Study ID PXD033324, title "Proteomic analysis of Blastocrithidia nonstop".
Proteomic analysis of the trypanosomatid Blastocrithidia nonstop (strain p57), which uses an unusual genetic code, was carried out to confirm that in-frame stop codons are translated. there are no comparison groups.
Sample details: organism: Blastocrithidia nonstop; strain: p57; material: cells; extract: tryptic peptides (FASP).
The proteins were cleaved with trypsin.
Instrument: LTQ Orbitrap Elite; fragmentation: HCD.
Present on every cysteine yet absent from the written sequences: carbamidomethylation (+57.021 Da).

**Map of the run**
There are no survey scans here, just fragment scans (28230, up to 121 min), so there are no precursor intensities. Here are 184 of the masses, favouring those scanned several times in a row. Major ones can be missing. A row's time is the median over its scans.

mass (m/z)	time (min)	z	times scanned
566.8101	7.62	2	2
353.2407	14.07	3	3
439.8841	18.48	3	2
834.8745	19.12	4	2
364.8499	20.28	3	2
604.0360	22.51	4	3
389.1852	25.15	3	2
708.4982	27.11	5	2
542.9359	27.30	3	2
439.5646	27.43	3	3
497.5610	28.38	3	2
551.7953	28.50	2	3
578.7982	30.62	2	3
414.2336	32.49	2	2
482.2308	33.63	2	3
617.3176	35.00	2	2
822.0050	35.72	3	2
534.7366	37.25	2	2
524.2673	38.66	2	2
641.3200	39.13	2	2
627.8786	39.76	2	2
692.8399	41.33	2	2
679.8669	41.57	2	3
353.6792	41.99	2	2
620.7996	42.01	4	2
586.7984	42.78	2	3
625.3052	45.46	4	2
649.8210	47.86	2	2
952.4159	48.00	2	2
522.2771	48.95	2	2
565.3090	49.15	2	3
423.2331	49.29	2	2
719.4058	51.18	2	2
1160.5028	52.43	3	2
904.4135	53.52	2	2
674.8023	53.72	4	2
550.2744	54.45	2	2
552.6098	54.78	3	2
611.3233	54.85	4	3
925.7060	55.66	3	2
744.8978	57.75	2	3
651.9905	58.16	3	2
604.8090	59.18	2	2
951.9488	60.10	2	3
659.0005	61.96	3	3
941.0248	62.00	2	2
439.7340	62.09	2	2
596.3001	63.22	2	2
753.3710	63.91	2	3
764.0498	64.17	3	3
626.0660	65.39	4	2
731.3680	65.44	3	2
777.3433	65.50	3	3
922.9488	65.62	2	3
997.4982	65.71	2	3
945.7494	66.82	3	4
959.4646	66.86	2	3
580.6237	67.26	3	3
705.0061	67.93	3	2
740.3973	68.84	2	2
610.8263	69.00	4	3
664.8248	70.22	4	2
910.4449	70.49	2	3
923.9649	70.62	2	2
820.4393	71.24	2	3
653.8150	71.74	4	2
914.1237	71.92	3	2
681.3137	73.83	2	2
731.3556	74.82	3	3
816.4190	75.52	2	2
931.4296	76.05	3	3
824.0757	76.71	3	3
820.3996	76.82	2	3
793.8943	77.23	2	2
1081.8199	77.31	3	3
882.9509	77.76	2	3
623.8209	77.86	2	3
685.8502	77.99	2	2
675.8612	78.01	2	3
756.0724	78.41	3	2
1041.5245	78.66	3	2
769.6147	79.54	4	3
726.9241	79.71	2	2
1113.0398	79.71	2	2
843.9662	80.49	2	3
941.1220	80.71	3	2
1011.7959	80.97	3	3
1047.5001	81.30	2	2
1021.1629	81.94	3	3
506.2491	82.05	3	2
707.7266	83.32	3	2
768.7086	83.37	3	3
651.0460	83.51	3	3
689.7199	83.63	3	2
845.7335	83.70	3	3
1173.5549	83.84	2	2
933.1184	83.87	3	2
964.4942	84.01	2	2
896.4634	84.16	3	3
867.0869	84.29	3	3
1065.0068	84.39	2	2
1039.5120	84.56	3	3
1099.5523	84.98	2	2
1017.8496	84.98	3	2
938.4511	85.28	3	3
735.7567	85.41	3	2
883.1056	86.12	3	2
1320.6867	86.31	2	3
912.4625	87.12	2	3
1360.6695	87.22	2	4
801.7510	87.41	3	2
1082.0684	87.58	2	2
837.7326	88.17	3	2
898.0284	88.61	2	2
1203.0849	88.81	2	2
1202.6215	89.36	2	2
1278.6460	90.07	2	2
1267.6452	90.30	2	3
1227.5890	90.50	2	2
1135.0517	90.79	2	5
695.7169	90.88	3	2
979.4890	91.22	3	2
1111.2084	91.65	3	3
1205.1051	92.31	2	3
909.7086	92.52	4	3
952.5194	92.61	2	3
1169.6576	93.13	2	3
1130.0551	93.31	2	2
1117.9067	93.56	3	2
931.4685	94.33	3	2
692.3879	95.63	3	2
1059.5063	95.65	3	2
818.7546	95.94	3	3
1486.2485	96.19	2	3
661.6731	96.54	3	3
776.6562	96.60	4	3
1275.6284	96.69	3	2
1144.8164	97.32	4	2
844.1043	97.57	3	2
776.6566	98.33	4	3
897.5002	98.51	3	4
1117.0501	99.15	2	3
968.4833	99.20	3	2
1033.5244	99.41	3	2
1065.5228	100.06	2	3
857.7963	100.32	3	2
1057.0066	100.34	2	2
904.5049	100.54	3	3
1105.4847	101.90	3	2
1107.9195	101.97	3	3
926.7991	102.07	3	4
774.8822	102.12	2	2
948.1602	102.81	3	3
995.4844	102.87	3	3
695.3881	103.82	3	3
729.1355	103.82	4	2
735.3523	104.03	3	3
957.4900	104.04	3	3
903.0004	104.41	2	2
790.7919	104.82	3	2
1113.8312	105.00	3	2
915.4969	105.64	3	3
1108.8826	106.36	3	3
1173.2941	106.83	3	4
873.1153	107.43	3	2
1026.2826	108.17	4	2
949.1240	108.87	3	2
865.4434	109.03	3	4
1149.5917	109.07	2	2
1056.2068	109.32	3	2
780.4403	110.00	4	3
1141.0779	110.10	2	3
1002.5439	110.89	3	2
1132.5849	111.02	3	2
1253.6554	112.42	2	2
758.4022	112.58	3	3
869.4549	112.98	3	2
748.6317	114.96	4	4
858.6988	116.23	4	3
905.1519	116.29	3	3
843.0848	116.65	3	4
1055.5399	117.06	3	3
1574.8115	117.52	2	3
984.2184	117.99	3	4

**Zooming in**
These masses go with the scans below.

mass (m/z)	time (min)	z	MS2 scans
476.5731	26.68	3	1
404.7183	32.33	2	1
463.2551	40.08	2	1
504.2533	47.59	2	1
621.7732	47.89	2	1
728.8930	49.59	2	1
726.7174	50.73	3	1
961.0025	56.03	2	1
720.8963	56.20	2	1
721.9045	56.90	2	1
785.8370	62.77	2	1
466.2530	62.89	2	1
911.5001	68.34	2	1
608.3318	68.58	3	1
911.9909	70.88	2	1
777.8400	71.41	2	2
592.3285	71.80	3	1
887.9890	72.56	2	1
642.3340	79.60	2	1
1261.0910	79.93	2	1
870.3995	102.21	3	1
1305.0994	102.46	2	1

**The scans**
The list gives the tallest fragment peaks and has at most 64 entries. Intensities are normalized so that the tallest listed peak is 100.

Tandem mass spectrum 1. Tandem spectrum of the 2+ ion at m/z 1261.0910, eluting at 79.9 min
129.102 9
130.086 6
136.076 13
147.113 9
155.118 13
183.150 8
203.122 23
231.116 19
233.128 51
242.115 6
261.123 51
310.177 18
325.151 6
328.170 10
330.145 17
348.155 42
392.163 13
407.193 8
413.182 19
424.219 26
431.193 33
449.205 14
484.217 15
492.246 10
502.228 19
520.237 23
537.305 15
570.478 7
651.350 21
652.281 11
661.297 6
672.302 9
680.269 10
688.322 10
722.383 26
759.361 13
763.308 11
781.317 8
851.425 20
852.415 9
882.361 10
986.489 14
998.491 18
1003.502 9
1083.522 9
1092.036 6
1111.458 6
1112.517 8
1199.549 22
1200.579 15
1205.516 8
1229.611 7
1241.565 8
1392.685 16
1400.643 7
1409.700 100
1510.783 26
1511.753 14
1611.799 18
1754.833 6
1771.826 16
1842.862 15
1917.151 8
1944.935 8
Fragment annotation:
ion	m/z
y1	147.113
y2	310.177
y3	424.219
y4	537.305
y5	651.350
y6	722.383
y7	851.425
y8	998.491
y9	1112.517
y10	1199.549
y12	1409.700
y13	1510.783
y14	1611.799
y15	1771.826
y16	1842.862
y1-H2O	129.102
y1-NH3	130.086
y3-NH3	407.193
y12-NH3	1392.685
y15-NH3	1754.833
b6-H2O	661.297
FEA-H2O internal	330.145
FEA internal	348.155
M[+15.9949]PF internal	392.163
Y immonium	136.076
Peptide: VM[+15.9949]PFSTACTTPLSNFEANLNYK (confidence 85%) / VMP[+15.9949]FSTACTTPLSNFEANLNYK (confidence 15%)
These differ only in where the modification sits.

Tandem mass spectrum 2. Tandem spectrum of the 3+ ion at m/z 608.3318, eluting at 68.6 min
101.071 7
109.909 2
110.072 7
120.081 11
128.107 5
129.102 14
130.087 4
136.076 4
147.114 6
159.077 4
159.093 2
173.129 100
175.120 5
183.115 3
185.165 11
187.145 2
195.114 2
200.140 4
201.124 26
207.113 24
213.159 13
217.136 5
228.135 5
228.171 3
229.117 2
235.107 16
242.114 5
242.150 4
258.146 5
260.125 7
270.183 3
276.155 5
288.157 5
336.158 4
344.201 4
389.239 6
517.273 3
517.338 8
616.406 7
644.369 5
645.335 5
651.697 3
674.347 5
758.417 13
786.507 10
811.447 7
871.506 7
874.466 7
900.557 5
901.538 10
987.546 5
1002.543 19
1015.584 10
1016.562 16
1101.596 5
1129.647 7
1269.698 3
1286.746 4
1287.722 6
Fragment annotation:
ion	m/z
y1	147.114
y2	276.155
y3	389.239
y4	517.338
y5	616.406
y7	786.507
y8	901.538
y9	1016.562
y10	1129.647
y12	1287.722
y12²⁺	644.369
b2	201.124
b3	288.157
y1-H2O	129.102
y1-NH3	130.087
y2-H2O	258.146
y12-H2O	1269.698
b2-H2O	183.115
a2	173.129
TG internal	159.077
IV-CO internal	185.165
SF-CO internal	207.113
IV internal	213.159
VK internal	228.171
ID internal	229.117
SF internal	235.107
TGT-H2O internal	242.114
TGT internal	260.125
GIV internal	270.183
SFT internal	336.158
F immonium	120.081
Peptide: TVSFTGTIDN[+0.9840]GIVKLEK (confidence 95%)

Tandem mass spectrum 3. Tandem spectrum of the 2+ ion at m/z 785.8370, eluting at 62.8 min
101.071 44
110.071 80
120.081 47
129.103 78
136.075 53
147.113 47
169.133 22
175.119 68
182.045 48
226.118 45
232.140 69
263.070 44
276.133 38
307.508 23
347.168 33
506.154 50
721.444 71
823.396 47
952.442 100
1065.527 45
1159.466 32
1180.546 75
Fragment annotation:
ion	m/z
y1	175.119
y2	232.140
y3	347.168
y7	823.396
y8	952.442
y9	1065.527
y10	1180.546
b2	263.070
b4	506.154
Q immonium	101.071
F immonium	120.081
Peptide: DM[+15.9949]QDIEFTVEDGR (confidence 99%)

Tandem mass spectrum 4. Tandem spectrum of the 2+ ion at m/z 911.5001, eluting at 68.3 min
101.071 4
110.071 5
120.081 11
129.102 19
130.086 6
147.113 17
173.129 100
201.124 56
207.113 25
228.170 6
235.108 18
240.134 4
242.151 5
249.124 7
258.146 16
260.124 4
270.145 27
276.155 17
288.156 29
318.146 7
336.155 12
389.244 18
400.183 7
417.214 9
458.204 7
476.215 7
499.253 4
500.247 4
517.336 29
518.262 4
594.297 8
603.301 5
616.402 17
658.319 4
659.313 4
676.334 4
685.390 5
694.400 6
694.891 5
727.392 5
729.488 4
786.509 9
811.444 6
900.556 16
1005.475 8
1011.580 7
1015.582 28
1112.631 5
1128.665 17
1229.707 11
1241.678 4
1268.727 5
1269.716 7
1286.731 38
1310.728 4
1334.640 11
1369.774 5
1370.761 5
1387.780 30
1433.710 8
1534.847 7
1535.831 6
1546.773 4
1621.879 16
Relative to scan 2, the neutral mass is about 0.99 Da lighter. The peaks in common include scan 2's b2, b3, y1, y2, y3, y4, y5 and y7. Shifted by that mass: that scan's y8 to 900.556, y9 to 1015.582, y10 to 1128.665, y12 to 1286.731.
Fragment annotation:
ion	m/z
y1	147.113
y2	276.155
y3	389.244
y4	517.336
y5	616.402
y6	729.488
y7	786.509
y8	900.556
y9	1015.582
y10	1128.665
y11	1229.707
y12	1286.731
y13	1387.780
y13²⁺	694.400
y14	1534.847
y15	1621.879
y15²⁺	811.444
b2	201.124
b3	288.156
y1-H2O	129.102
y1-NH3	130.086
y2-H2O	258.146
y12-H2O	1268.727
y12-NH3	1269.716
y13-H2O	1369.774
y13-NH3	1370.761
y13-H2O²⁺	685.390
b3-H2O	270.145
b4-H2O	417.214
b5-H2O	518.262
b7-H2O	676.334
a2	173.129
SF-CO internal	207.113
VK internal	228.170
SF internal	235.108
FT internal	249.124
TGT internal	260.124
SFT-H2O internal	318.146
SFT internal	336.155
IDNG internal	400.183
F immonium	120.081
Peptide: TVSFTGTIDNGIVKLEK (confidence 99%)

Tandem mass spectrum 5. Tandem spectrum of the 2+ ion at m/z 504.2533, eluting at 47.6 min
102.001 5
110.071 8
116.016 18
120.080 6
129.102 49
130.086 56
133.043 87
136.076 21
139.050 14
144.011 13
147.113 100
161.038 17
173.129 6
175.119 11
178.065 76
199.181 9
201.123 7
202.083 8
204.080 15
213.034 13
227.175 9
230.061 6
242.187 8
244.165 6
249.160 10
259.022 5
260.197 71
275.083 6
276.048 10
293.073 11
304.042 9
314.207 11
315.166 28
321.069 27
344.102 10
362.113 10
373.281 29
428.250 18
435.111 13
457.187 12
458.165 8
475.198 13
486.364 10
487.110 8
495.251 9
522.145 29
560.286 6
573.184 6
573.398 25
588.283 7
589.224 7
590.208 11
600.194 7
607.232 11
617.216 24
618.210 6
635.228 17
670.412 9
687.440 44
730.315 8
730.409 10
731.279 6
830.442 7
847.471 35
Fragment annotation:
ion	m/z
y1	147.113
y2	260.197
y3	373.281
y4	486.364
y5	573.398
y6	687.440
y7	847.471
b2	321.069
b3	435.111
b4	522.145
b5	635.228
y1-H2O	129.102
y1-NH3	130.086
y2-H2O	242.187
y6-NH3	670.412
y7-NH3	830.442
b5-H2O	617.216
b6-NH3	731.279
a1	133.043
a2	293.073
a5	607.232
p-H2O²⁺	495.251
SL-CO internal	173.129
LL-CO internal	199.181
SL internal	201.123
NS internal	202.083
LL internal	227.175
CN internal	275.083
SLL internal	314.207
NSL internal	315.166
CNS-H2O internal	344.102
CNS internal	362.113
NSLL internal	428.250
CNSL internal	475.198
Peptide: CCNSLLLK (confidence 99%)

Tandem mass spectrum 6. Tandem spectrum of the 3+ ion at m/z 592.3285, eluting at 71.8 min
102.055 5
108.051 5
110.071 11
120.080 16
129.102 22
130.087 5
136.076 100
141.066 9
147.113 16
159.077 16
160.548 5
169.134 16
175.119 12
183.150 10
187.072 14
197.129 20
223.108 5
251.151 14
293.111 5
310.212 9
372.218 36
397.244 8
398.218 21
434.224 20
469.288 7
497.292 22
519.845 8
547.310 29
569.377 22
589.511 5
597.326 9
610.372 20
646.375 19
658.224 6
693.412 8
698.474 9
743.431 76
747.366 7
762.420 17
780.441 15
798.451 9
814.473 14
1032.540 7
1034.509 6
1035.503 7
Fragment annotation:
ion	m/z
y1	147.113
y4	434.224
y5	547.310
y6	646.375
y7	743.431
y7²⁺	372.218
y8	814.473
b2	251.151
b3	398.218
b4	497.292
b5	610.372
b7	798.451
b9	1032.540
y1-H2O	129.102
y1-NH3	130.087
b6-H2O	693.412
b7-H2O	780.441
SA-H2O internal	141.066
SA internal	159.077
PV-CO internal	169.134
PV internal	197.129
PVI internal	310.212
PVIS internal	397.244
PVISAE internal	597.326
E immonium	102.055
H immonium	110.071
F immonium	120.080
Y immonium	136.076
Peptide: IHFVLTSYAPVISAEK (confidence 99%)

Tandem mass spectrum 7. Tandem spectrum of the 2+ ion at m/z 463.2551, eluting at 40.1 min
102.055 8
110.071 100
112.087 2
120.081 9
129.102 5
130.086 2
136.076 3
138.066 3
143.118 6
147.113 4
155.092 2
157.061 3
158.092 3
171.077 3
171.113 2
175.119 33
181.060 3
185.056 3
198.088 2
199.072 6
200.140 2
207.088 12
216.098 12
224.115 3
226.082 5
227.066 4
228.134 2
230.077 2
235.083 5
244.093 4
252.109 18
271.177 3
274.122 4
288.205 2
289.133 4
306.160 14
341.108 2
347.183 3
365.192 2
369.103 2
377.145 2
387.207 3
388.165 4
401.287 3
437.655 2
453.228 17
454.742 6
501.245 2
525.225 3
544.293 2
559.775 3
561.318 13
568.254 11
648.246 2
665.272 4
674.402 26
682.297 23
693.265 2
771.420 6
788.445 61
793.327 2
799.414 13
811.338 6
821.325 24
Fragment annotation:
ion	m/z
y1	175.119
y2	288.205
y3	401.287
y4	561.318
y5	674.402
y6	788.445
b2	252.109
b3	365.192
b4	525.225
y1-NH3	158.092
y2-NH3	271.177
y4-NH3	544.293
y6-NH3	771.420
b2-NH3	235.083
b3-H2O	347.183
a2	224.115
p-NH3²⁺	454.742
NI-CO internal	200.140
NI internal	228.134
IC internal	274.122
ICL internal	387.207
NIC internal	388.165
H immonium	110.071
R-NH3 immonium	112.087
Peptide: HNICLLR (confidence 98%)

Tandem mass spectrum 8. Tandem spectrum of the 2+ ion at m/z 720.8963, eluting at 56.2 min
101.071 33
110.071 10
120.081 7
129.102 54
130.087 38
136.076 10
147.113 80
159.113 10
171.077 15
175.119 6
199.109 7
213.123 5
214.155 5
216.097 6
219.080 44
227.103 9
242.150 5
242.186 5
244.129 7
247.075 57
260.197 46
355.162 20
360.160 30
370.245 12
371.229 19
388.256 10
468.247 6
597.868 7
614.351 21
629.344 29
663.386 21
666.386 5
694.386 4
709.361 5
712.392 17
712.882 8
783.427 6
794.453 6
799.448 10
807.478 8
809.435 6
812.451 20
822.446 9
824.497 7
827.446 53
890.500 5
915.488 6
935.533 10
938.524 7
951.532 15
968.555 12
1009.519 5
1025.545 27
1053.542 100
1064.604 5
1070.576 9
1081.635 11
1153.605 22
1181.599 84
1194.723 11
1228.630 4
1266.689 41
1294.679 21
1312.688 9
Fragment annotation:
ion	m/z
y1	147.113
y2	260.197
y3	388.256
y5	614.351
y7	812.451
y8	968.555
y9	1081.635
y10	1194.723
y10²⁺	597.868
y11²⁺	663.386
b2	247.075
b3	360.160
b5	629.344
b7	827.446
b9	1053.542
b10	1181.599
b11	1294.679
y1-H2O	129.102
y1-NH3	130.087
y2-H2O	242.186
y3-H2O	370.245
y3-NH3	371.229
y8-NH3	951.532
y9-NH3	1064.604
b7-H2O	809.435
a2	219.080
a7	799.448
a9	1025.545
a10	1153.605
a11	1266.689
p-NH3²⁺	712.392
PT internal	199.109
QL-CO internal	214.155
PE internal	227.103
QL internal	242.150
PEQ internal	355.162
PEQL internal	468.247
Q immonium	101.071
Peptide: DMLIRPTPEQLK (confidence 99%)

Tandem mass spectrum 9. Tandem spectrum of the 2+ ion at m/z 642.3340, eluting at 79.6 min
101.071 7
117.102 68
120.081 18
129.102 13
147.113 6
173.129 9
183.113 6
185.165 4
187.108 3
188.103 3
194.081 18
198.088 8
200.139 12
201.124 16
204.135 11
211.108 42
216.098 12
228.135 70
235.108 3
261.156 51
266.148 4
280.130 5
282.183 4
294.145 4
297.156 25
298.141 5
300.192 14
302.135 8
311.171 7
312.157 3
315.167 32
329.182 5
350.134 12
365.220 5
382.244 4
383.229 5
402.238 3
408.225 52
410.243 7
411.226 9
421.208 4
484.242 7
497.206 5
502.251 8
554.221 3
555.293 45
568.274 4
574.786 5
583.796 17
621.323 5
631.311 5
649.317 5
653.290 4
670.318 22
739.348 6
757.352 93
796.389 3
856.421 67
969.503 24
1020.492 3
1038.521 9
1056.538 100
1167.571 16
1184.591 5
Fragment annotation:
ion	m/z
y1	147.113
y2	204.135
y3	261.156
y4	408.225
y5	555.293
y6	670.318
y7	757.352
y8	856.421
y9	969.503
y10	1056.538
y11	1184.591
b2	228.135
b3	315.167
y1-H2O	129.102
y2-NH3	187.108
y6-NH3	653.290
y7-H2O	739.348
y10-H2O	1038.521
y11-NH3	1167.571
y11-H2O²⁺	583.796
b2-NH3	211.108
b3-H2O	297.156
b3-NH3	298.141
b4-H2O	410.243
b4-NH3	411.226
a2	200.139
SL-CO internal	173.129
SL-H2O internal	183.113
QS-CO internal	188.103
QS-H2O internal	198.088
SL internal	201.124
QS internal	216.098
SLV-H2O internal	282.183
SLV internal	300.192
VSD internal	302.135
QSL-H2O internal	311.171
QSL internal	329.182
SDF internal	350.134
SDFF internal	497.206
Q immonium	101.071
F immonium	120.081
Peptide: VQSLVSDFFGGK (confidence 99%)

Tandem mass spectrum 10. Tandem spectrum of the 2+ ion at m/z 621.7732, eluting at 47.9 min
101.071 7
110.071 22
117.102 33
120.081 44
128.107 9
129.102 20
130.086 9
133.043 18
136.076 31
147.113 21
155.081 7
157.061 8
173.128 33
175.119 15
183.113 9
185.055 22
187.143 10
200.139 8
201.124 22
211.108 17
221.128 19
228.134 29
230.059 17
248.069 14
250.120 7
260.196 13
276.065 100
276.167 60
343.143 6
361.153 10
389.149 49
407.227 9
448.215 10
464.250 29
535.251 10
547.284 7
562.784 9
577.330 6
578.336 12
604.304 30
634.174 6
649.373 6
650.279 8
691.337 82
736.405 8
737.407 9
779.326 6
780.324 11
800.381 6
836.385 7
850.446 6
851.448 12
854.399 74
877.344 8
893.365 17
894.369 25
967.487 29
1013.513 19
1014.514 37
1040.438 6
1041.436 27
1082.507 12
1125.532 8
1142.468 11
Fragment annotation:
ion	m/z
y1	175.119
y2	276.167
y4	448.215
y5	547.284
y6	604.304
y7	691.337
y8	854.399
y9	967.487
y10	1082.507
b2	276.065
b3	389.149
y8-H2O	836.385
a1	133.043
a2	248.069
a3	361.153
Y immonium	136.076
Peptide: CDLYSGVGDTR (confidence 99%)

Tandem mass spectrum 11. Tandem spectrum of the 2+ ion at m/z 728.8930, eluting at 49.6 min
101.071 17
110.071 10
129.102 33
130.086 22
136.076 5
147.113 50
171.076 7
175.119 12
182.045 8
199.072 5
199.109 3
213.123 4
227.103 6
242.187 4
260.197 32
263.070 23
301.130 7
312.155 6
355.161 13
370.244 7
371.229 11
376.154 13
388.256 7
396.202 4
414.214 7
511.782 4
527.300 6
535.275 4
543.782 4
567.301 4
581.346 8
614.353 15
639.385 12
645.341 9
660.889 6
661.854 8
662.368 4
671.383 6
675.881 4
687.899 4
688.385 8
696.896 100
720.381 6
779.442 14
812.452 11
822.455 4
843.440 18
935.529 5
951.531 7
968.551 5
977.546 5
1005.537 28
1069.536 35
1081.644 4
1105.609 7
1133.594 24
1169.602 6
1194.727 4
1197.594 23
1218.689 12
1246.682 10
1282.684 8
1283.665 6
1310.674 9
Relative to scan 8, the neutral mass is about 15.99 Da heavier. The peaks in common include that scan's y1, y2, y3, y5, y7, y8, y9 and y10. Shifted by that mass: scan 8's b2 to 263.070, b3 to 376.154, b5 to 645.341, b7 to 843.440, b9 to 1069.536.
Fragment annotation:
ion	m/z
y1	147.113
y2	260.197
y3	388.256
y5	614.353
y7	812.452
y8	968.551
y9	1081.644
y10	1194.727
y11²⁺	671.383
b2	263.070
b3	376.154
b5	645.341
b7	843.440
b9	1069.536
b9²⁺	535.275
b10	1197.594
b11	1310.674
y1-H2O	129.102
y1-NH3	130.086
y2-H2O	242.187
y3-H2O	370.244
y3-NH3	371.229
y8-NH3	951.531
y11-CH4SO²⁺	639.385
b2-CH4SO	199.072
b3-CH4SO	312.155
b7-CH4SO	779.442
b9-CH4SO	1005.537
b10-CH4SO	1133.594
b11-CH4SO	1246.682
a10	1169.602
a11	1282.684
p-CH4SO²⁺	696.896
p-NH3²⁺	720.381
PT internal	199.109
PE internal	227.103
PEQ internal	355.161
Q immonium	101.071
Peptide: DM[+15.9949]LIRPTPEQLK (confidence 99%)

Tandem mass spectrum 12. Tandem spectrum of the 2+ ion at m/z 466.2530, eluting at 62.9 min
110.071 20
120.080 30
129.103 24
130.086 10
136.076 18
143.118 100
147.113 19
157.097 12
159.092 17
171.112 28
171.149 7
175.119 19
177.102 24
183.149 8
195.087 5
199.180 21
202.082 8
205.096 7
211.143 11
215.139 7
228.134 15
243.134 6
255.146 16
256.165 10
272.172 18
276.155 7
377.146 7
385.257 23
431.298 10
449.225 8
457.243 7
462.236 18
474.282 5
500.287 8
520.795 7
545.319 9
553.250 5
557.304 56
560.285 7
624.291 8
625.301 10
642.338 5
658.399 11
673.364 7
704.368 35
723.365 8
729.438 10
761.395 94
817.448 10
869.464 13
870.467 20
Fragment annotation:
ion	m/z
y1	175.119
y2	272.172
y3	385.257
y4	500.287
y5	557.304
y6	704.368
y7	761.395
b2	171.112
b3	228.134
y2-NH3	255.146
a2	143.118
p-H2O²⁺	457.243
GF-CO internal	177.102
LP-CO internal	183.149
GF internal	205.096
LP internal	211.143
GFGD internal	377.146
F immonium	120.080
Peptide: GLGFGDLPR (confidence 99%)

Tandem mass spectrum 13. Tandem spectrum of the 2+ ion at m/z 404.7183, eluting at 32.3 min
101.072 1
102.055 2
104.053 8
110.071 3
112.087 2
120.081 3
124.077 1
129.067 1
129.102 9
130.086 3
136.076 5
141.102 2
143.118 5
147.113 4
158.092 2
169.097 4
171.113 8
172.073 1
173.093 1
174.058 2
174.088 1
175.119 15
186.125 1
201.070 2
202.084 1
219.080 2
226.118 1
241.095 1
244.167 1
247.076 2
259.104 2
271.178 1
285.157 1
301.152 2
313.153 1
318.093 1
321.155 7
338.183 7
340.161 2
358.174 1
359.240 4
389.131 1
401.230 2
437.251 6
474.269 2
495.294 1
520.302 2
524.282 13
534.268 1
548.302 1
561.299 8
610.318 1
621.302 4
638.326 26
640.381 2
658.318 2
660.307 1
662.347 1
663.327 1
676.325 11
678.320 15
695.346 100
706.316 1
Fragment annotation:
ion	m/z
y1	175.119
y2	338.183
y3	437.251
y4	524.282
y5	638.326
y6	695.346
b2	171.113
b3	285.157
y1-NH3	158.092
y2-NH3	321.155
y5-NH3	621.302
y6-NH3	678.320
a2	143.118
GN internal	172.073
NS-CO internal	174.088
NS internal	202.084
GNS-H2O internal	241.095
GNS internal	259.104
NSV internal	301.152
GNSV internal	358.174
R-NH3 immonium	112.087
Y immonium	136.076
Peptide: IGNSVYR (confidence 98%)

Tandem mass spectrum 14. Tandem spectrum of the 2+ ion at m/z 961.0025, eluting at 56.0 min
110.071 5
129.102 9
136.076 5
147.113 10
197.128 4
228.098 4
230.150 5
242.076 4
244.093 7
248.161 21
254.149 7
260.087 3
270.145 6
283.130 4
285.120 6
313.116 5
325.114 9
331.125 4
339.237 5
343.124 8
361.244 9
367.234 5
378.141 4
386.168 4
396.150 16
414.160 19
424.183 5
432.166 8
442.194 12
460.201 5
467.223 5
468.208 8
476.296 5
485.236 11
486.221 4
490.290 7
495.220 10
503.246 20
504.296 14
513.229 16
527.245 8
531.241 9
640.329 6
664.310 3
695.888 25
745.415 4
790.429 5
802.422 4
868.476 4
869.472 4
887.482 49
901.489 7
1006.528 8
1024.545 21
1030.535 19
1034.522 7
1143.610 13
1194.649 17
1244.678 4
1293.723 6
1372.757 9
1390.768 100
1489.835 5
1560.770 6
Fragment annotation:
ion	m/z
y1	147.113
y2	248.161
y3	361.244
y4	490.290
y7	790.429
y8	887.482
y9	1024.545
b3	244.093
b11	1034.522
b16	1560.770
y1-H2O	129.102
y2-H2O	230.150
y8-H2O	869.472
y9-H2O	1006.528
b6-H2O	527.245
PVG internal	254.149
PSNVEI internal	640.329
H immonium	110.071
Peptide: AN[+0.9840]GTTVPVGVHPSNVEITK (confidence 85%)

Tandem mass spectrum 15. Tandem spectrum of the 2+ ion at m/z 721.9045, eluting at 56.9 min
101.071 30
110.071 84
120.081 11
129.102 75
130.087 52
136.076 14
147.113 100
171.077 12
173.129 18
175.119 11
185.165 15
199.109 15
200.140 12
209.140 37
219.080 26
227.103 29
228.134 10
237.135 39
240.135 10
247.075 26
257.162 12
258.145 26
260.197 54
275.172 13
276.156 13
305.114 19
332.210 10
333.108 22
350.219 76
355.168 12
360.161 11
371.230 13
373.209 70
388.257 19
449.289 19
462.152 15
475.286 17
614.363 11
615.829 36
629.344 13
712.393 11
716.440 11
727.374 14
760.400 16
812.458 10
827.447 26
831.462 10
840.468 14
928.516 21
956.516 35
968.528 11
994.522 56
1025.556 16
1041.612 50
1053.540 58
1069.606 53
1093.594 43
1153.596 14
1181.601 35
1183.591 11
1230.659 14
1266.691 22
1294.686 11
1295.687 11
Fragment annotation:
ion	m/z
y1	147.113
y2	260.197
y3	388.257
y7	812.458
b2	247.075
b3	360.161
b5	629.344
b7	827.447
b9	1053.540
b10	1181.601
b11	1294.686
y1-H2O	129.102
y1-NH3	130.087
y3-NH3	371.230
a2	219.080
a11	1266.691
p-NH3²⁺	712.393
Q immonium	101.071
b11+i	1295.687
Peptide: DMLIRPTPEQLK selected as M+2 (confidence 99%)

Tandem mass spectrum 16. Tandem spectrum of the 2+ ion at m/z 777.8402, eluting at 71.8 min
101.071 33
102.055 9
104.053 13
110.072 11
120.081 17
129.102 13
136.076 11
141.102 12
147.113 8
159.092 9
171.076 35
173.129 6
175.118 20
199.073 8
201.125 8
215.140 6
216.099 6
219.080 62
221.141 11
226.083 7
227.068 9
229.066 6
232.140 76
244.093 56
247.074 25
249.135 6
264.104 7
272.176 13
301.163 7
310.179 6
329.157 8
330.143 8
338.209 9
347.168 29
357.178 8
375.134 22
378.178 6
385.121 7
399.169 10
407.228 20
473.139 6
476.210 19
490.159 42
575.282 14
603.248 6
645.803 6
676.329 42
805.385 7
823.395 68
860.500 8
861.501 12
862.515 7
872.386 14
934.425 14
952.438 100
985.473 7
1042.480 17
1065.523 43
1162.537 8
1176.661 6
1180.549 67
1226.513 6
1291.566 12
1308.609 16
Relative to scan 3, this peptide measures about 15.99 Da lighter. Recurring here: scan 3's y1, y2, y3, y7, y8, y9 and y10. Shifted by that mass: that scan's b2 to 247.074, b4 to 490.159.
Fragment annotation:
ion	m/z
y1	175.118
y2	232.140
y3	347.168
y4	476.210
y5	575.282
y6	676.329
y7	823.395
y8	952.438
y9	1065.523
y10	1180.549
y11	1308.609
b2	247.074
b3	375.134
b4	490.159
b5	603.248
y3-H2O	329.157
y3-NH3	330.143
y7-H2O	805.385
y8-H2O	934.425
y10-H2O	1162.537
y11-H2O²⁺	645.803
b2-H2O	229.066
b4-NH3	473.139
a2	219.080
TV-CO internal	173.129
TV internal	201.125
QD-CO internal	216.099
QD internal	244.093
QDI internal	357.178
Q immonium	101.071
E immonium	102.055
M immonium	104.053
F immonium	120.081
Peptide: DMQDIEFTVEDGR (confidence 99%)

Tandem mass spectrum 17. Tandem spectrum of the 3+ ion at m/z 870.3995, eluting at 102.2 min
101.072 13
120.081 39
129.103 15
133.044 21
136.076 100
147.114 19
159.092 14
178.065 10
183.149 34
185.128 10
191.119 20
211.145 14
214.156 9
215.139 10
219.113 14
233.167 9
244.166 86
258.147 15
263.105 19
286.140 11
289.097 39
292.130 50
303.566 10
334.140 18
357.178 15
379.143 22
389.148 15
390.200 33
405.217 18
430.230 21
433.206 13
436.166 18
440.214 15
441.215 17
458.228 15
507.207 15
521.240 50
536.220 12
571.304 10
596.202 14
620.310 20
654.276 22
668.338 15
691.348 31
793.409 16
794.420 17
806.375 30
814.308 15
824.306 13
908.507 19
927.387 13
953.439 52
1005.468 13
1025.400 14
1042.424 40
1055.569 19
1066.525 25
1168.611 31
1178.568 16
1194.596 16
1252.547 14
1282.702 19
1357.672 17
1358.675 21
Fragment annotation:
ion	m/z
y1	147.114
y3	390.200
y4	521.240
y5	620.310
y6	691.348
y7	806.375
y8	953.439
y9	1066.525
y10	1194.596
y11	1357.672
b2	219.113
b3	379.143
b4	507.207
b5	654.276
b6	814.308
b7	927.387
b8	1042.424
b10	1252.547
y1-H2O	129.103
y2-H2O	258.147
b8-NH3	1025.400
a2	191.119
PI-CO internal	183.149
PI internal	211.145
FD internal	263.105
DAV internal	286.140
CQ internal	289.097
YQ internal	292.130
FDA internal	334.140
CLD internal	389.148
IYQ internal	405.217
FCQ internal	436.166
FCLD internal	536.220
CQFC internal	596.202
Q immonium	101.072
F immonium	120.081
C(cam) immonium	133.044
Y immonium	136.076
y11+i	1358.675
Peptide: AFCQFCLDPIYQIFDAVMNEK (confidence 99%)

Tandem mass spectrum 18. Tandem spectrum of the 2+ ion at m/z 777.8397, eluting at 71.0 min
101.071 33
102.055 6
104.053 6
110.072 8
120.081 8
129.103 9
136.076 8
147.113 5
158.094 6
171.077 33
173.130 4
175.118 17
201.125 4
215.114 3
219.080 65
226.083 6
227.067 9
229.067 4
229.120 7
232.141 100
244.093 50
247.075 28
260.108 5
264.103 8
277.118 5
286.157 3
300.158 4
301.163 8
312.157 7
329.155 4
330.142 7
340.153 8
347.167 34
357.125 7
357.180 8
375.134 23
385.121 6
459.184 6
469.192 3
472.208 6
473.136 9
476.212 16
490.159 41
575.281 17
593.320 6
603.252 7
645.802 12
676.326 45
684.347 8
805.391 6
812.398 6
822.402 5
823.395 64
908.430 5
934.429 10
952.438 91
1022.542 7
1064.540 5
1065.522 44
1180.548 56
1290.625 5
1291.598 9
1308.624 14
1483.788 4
The same precursor as scan 16. The peaks in common include that scan's y3, y4, y5, y6, y7, y8, y9 and y10.
Fragment annotation:
ion	m/z
y1	175.118
y2	232.141
y3	347.167
y4	476.212
y5	575.281
y6	676.326
y7	823.395
y8	952.438
y9	1065.522
y10	1180.548
b2	247.075
b3	375.134
b4	490.159
y1-NH3	158.094
y2-NH3	215.114
y3-H2O	329.155
y3-NH3	330.142
y4-NH3	459.184
y7-H2O	805.391
y8-H2O	934.429
y11-H2O²⁺	645.802
b2-H2O	229.067
b3-H2O	357.125
b4-NH3	473.136
a2	219.080
TV-CO internal	173.130
TV internal	201.125
DI internal	229.120
QD internal	244.093
MQ internal	260.108
EF internal	277.118
QDI internal	357.180
Q immonium	101.071
E immonium	102.055
M immonium	104.053
F immonium	120.081
Peptide: DMQDIEFTVEDGR (confidence 99%)

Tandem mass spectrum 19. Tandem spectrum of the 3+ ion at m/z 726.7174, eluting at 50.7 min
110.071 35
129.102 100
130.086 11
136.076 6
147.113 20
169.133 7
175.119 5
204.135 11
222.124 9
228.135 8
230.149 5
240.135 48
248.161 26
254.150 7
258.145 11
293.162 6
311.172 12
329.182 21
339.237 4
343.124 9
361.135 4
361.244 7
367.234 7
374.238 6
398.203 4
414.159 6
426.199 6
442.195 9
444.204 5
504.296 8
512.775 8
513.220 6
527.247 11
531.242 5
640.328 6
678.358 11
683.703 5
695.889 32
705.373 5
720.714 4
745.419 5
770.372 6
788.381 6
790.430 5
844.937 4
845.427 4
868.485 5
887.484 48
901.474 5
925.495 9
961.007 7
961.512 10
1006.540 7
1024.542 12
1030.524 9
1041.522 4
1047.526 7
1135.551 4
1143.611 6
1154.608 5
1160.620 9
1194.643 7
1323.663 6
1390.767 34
Relative to scan 14, the neutral mass is about 257.14 Da heavier. The peaks in common include scan 14's y1, y2, y3, y7, y8 and y9.
Fragment annotation:
ion	m/z
y1	147.113
y2	248.161
y3	361.244
y7	790.430
y8	887.484
y9	1024.542
y9²⁺	512.775
y18²⁺	925.495
y19²⁺	961.007
y20³⁺	683.703
b2	258.145
b3	329.182
b12	1154.608
b17²⁺	844.937
y1-H2O	129.102
y1-NH3	130.086
y9-H2O	1006.540
b2-H2O	240.135
b3-H2O	311.172
b4-H2O	426.199
a2	230.149
p-H2O³⁺	720.714
PVG internal	254.150
PSNV internal	398.203
PSNVE internal	527.247
PSNVEI internal	640.328
H immonium	110.071
y19²⁺+i	961.512
Peptide: EKAN[+0.9840]GTTVPVGVHPSNVEITK (confidence 90%)

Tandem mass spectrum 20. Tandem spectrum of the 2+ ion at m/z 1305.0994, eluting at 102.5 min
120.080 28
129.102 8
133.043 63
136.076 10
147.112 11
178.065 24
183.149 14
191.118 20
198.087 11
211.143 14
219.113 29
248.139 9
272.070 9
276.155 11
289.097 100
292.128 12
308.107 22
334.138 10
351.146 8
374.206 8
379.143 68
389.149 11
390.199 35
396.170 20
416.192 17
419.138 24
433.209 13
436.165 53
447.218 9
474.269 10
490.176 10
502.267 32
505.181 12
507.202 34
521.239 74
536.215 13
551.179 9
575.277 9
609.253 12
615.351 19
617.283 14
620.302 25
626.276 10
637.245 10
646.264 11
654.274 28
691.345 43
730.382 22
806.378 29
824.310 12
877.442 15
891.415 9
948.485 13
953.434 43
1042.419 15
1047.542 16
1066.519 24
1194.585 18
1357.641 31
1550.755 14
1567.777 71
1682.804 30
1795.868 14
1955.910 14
The same neutral mass as scan 17, at another charge and at about the same time. Recurring here: scan 17's y3, y4, y5, y6, y7, y8, y9 and y10.
Fragment annotation:
ion	m/z
y1	147.112
y2	276.155
y3	390.199
y4	521.239
y5	620.302
y6	691.345
y7	806.378
y8	953.434
y9	1066.519
y10	1194.585
y11	1357.641
y13	1567.777
y14	1682.804
y15	1795.868
y16	1955.910
b2	219.113
b3	379.143
b4	507.202
b5	654.274
b8	1042.419
y1-H2O	129.102
y13-NH3	1550.755
b4-NH3	490.176
b5-NH3	637.245
a2	191.118
a3	351.146
a5	626.276
PI-CO internal	183.149
PI internal	211.143
CQ internal	289.097
YQ internal	292.128
FC internal	308.107
FDA internal	334.138
PIY internal	374.206
CLD internal	389.149
FDAV internal	433.209
FCQ internal	436.165
PIYQ internal	502.267
FCLD internal	536.215
PIYQI internal	615.351
F immonium	120.080
C(cam) immonium	133.043
Y immonium	136.076
Peptide: AFCQFCLDPIYQIFDAVMNEK (confidence 99%)

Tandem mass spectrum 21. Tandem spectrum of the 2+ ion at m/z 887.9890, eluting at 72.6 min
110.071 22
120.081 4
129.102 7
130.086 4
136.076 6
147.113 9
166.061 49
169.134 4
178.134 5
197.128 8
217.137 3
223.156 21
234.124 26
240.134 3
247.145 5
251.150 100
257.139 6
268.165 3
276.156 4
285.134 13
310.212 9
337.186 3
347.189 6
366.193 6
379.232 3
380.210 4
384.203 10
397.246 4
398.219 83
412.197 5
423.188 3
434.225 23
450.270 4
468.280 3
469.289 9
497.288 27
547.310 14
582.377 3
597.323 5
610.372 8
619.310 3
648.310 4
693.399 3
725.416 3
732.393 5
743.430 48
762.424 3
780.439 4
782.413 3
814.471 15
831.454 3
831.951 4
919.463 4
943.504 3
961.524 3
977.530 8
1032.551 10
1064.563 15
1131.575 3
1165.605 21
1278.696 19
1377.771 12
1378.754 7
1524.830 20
Same neutral mass as scan 6, at another charge. The peaks in common include that scan's b4, b5, b9, y1, y4, y5, y7 and y8.
Fragment annotation:
ion	m/z
y1	147.113
y2	276.156
y3	347.189
y4	434.225
y5	547.310
y7	743.430
y8	814.471
y9	977.530
y10	1064.563
y11	1165.605
y12	1278.696
y13	1377.771
y14	1524.830
y15²⁺	831.454
b2	251.150
b3	398.219
b4	497.288
b5	610.372
b8	961.524
b9	1032.551
y1-H2O	129.102
y1-NH3	130.086
y7-H2O	725.416
b3-H2O	380.210
b7-H2O	780.439
b8-H2O	943.504
a2	223.156
a4	469.289
a5	582.377
PV-CO internal	169.134
PV internal	197.128
FV internal	247.145
HF-CO internal	257.139
APV internal	268.165
HF internal	285.134
PVI internal	310.212
HFV internal	384.203
PVIS internal	397.246
TSYA internal	423.188
PVISA internal	468.280
PVISAE internal	597.323
H immonium	110.071
F immonium	120.081
Y immonium	136.076
y15²⁺+i	831.951
Peptide: IHFVLTSYAPVISAEK (confidence 99%)

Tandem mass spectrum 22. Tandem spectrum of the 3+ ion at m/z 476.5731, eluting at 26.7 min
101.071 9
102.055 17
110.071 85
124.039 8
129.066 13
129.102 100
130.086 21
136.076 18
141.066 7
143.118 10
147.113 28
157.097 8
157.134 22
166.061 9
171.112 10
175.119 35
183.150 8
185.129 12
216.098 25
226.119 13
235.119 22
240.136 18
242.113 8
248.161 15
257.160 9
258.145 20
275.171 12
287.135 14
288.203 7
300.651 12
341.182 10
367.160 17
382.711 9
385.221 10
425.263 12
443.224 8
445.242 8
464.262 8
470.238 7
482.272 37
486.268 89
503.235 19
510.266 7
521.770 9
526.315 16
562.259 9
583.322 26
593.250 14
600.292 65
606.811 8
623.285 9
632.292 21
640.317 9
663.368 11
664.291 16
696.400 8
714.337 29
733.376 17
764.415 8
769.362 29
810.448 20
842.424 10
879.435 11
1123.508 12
Fragment annotation:
ion	m/z
y1	175.119
y4	503.235
y5	600.292
y5²⁺	300.651
y6	714.337
y7	842.424
y11²⁺	606.811
b2	216.098
b3	287.135
Peptide: TNAVAQ[+0.9840]KNPPCAR (confidence 90%)

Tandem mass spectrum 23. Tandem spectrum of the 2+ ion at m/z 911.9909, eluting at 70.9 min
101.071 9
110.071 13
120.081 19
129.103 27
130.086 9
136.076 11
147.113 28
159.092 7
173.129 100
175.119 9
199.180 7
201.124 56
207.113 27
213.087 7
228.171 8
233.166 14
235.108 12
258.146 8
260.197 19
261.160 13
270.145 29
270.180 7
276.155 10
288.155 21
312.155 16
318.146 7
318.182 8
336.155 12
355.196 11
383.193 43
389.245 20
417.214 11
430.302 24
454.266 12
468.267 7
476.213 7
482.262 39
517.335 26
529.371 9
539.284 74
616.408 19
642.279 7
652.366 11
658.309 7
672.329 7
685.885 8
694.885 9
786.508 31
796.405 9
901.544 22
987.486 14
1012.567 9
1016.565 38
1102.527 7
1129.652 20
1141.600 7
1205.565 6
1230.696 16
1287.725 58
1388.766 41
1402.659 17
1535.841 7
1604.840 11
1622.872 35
The same neutral mass as scan 2, at another charge, but 2 min later. The peaks in common include that scan's y3, y4, y5, y7, y8, y9, y10 and y12.
Fragment annotation:
ion	m/z
y1	147.113
y2	276.155
y3	389.245
y4	517.335
y5	616.408
y7	786.508
y8	901.544
y9	1016.565
y10	1129.652
y11	1230.696
y12	1287.725
y13	1388.766
y13²⁺	694.885
y14	1535.841
y15	1622.872
b2	201.124
b3	288.155
y1-H2O	129.103
y1-NH3	130.086
y2-H2O	258.146
y13-H2O²⁺	685.885
y15-H2O	1604.840
b3-H2O	270.145
b4-H2O	417.214
a2	173.129
SF-CO internal	207.113
VK internal	228.171
SF internal	235.108
GIV internal	270.180
SFT-H2O internal	318.146
SFT internal	336.155
F immonium	120.081
Peptide: TVSFTGTIDN[+0.9840]GIVKLEK (confidence 99%)

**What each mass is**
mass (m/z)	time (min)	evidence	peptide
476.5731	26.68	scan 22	TNAVAQ[+0.9840]KNPPCAR
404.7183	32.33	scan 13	IGNSVYR
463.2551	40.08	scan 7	HNICLLR
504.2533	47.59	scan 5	CCNSLLLK
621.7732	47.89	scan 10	CDLYSGVGDTR
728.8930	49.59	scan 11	DM[+15.9949]LIRPTPEQLK
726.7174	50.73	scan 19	EKAN[+0.9840]GTTVPVGVHPSNVEITK
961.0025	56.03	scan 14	AN[+0.9840]GTTVPVGVHPSNVEITK
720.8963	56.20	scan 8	DMLIRPTPEQLK
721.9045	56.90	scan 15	DMLIRPTPEQLK selected as M+2
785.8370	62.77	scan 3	DM[+15.9949]QDIEFTVEDGR
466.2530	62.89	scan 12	GLGFGDLPR
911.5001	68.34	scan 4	TVSFTGTIDNGIVKLEK
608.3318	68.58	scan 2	TVSFTGTIDN[+0.9840]GIVKLEK
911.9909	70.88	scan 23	TVSFTGTIDN[+0.9840]GIVKLEK
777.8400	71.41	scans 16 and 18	DMQDIEFTVEDGR
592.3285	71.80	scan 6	IHFVLTSYAPVISAEK
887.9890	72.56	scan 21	IHFVLTSYAPVISAEK
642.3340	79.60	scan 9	VQSLVSDFFGGK
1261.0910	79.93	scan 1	VM[+15.9949]PFSTACTTPLSNFEANLNYK (site uncertain)
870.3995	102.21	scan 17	AFCQFCLDPIYQIFDAVMNEK
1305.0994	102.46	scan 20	AFCQFCLDPIYQIFDAVMNEK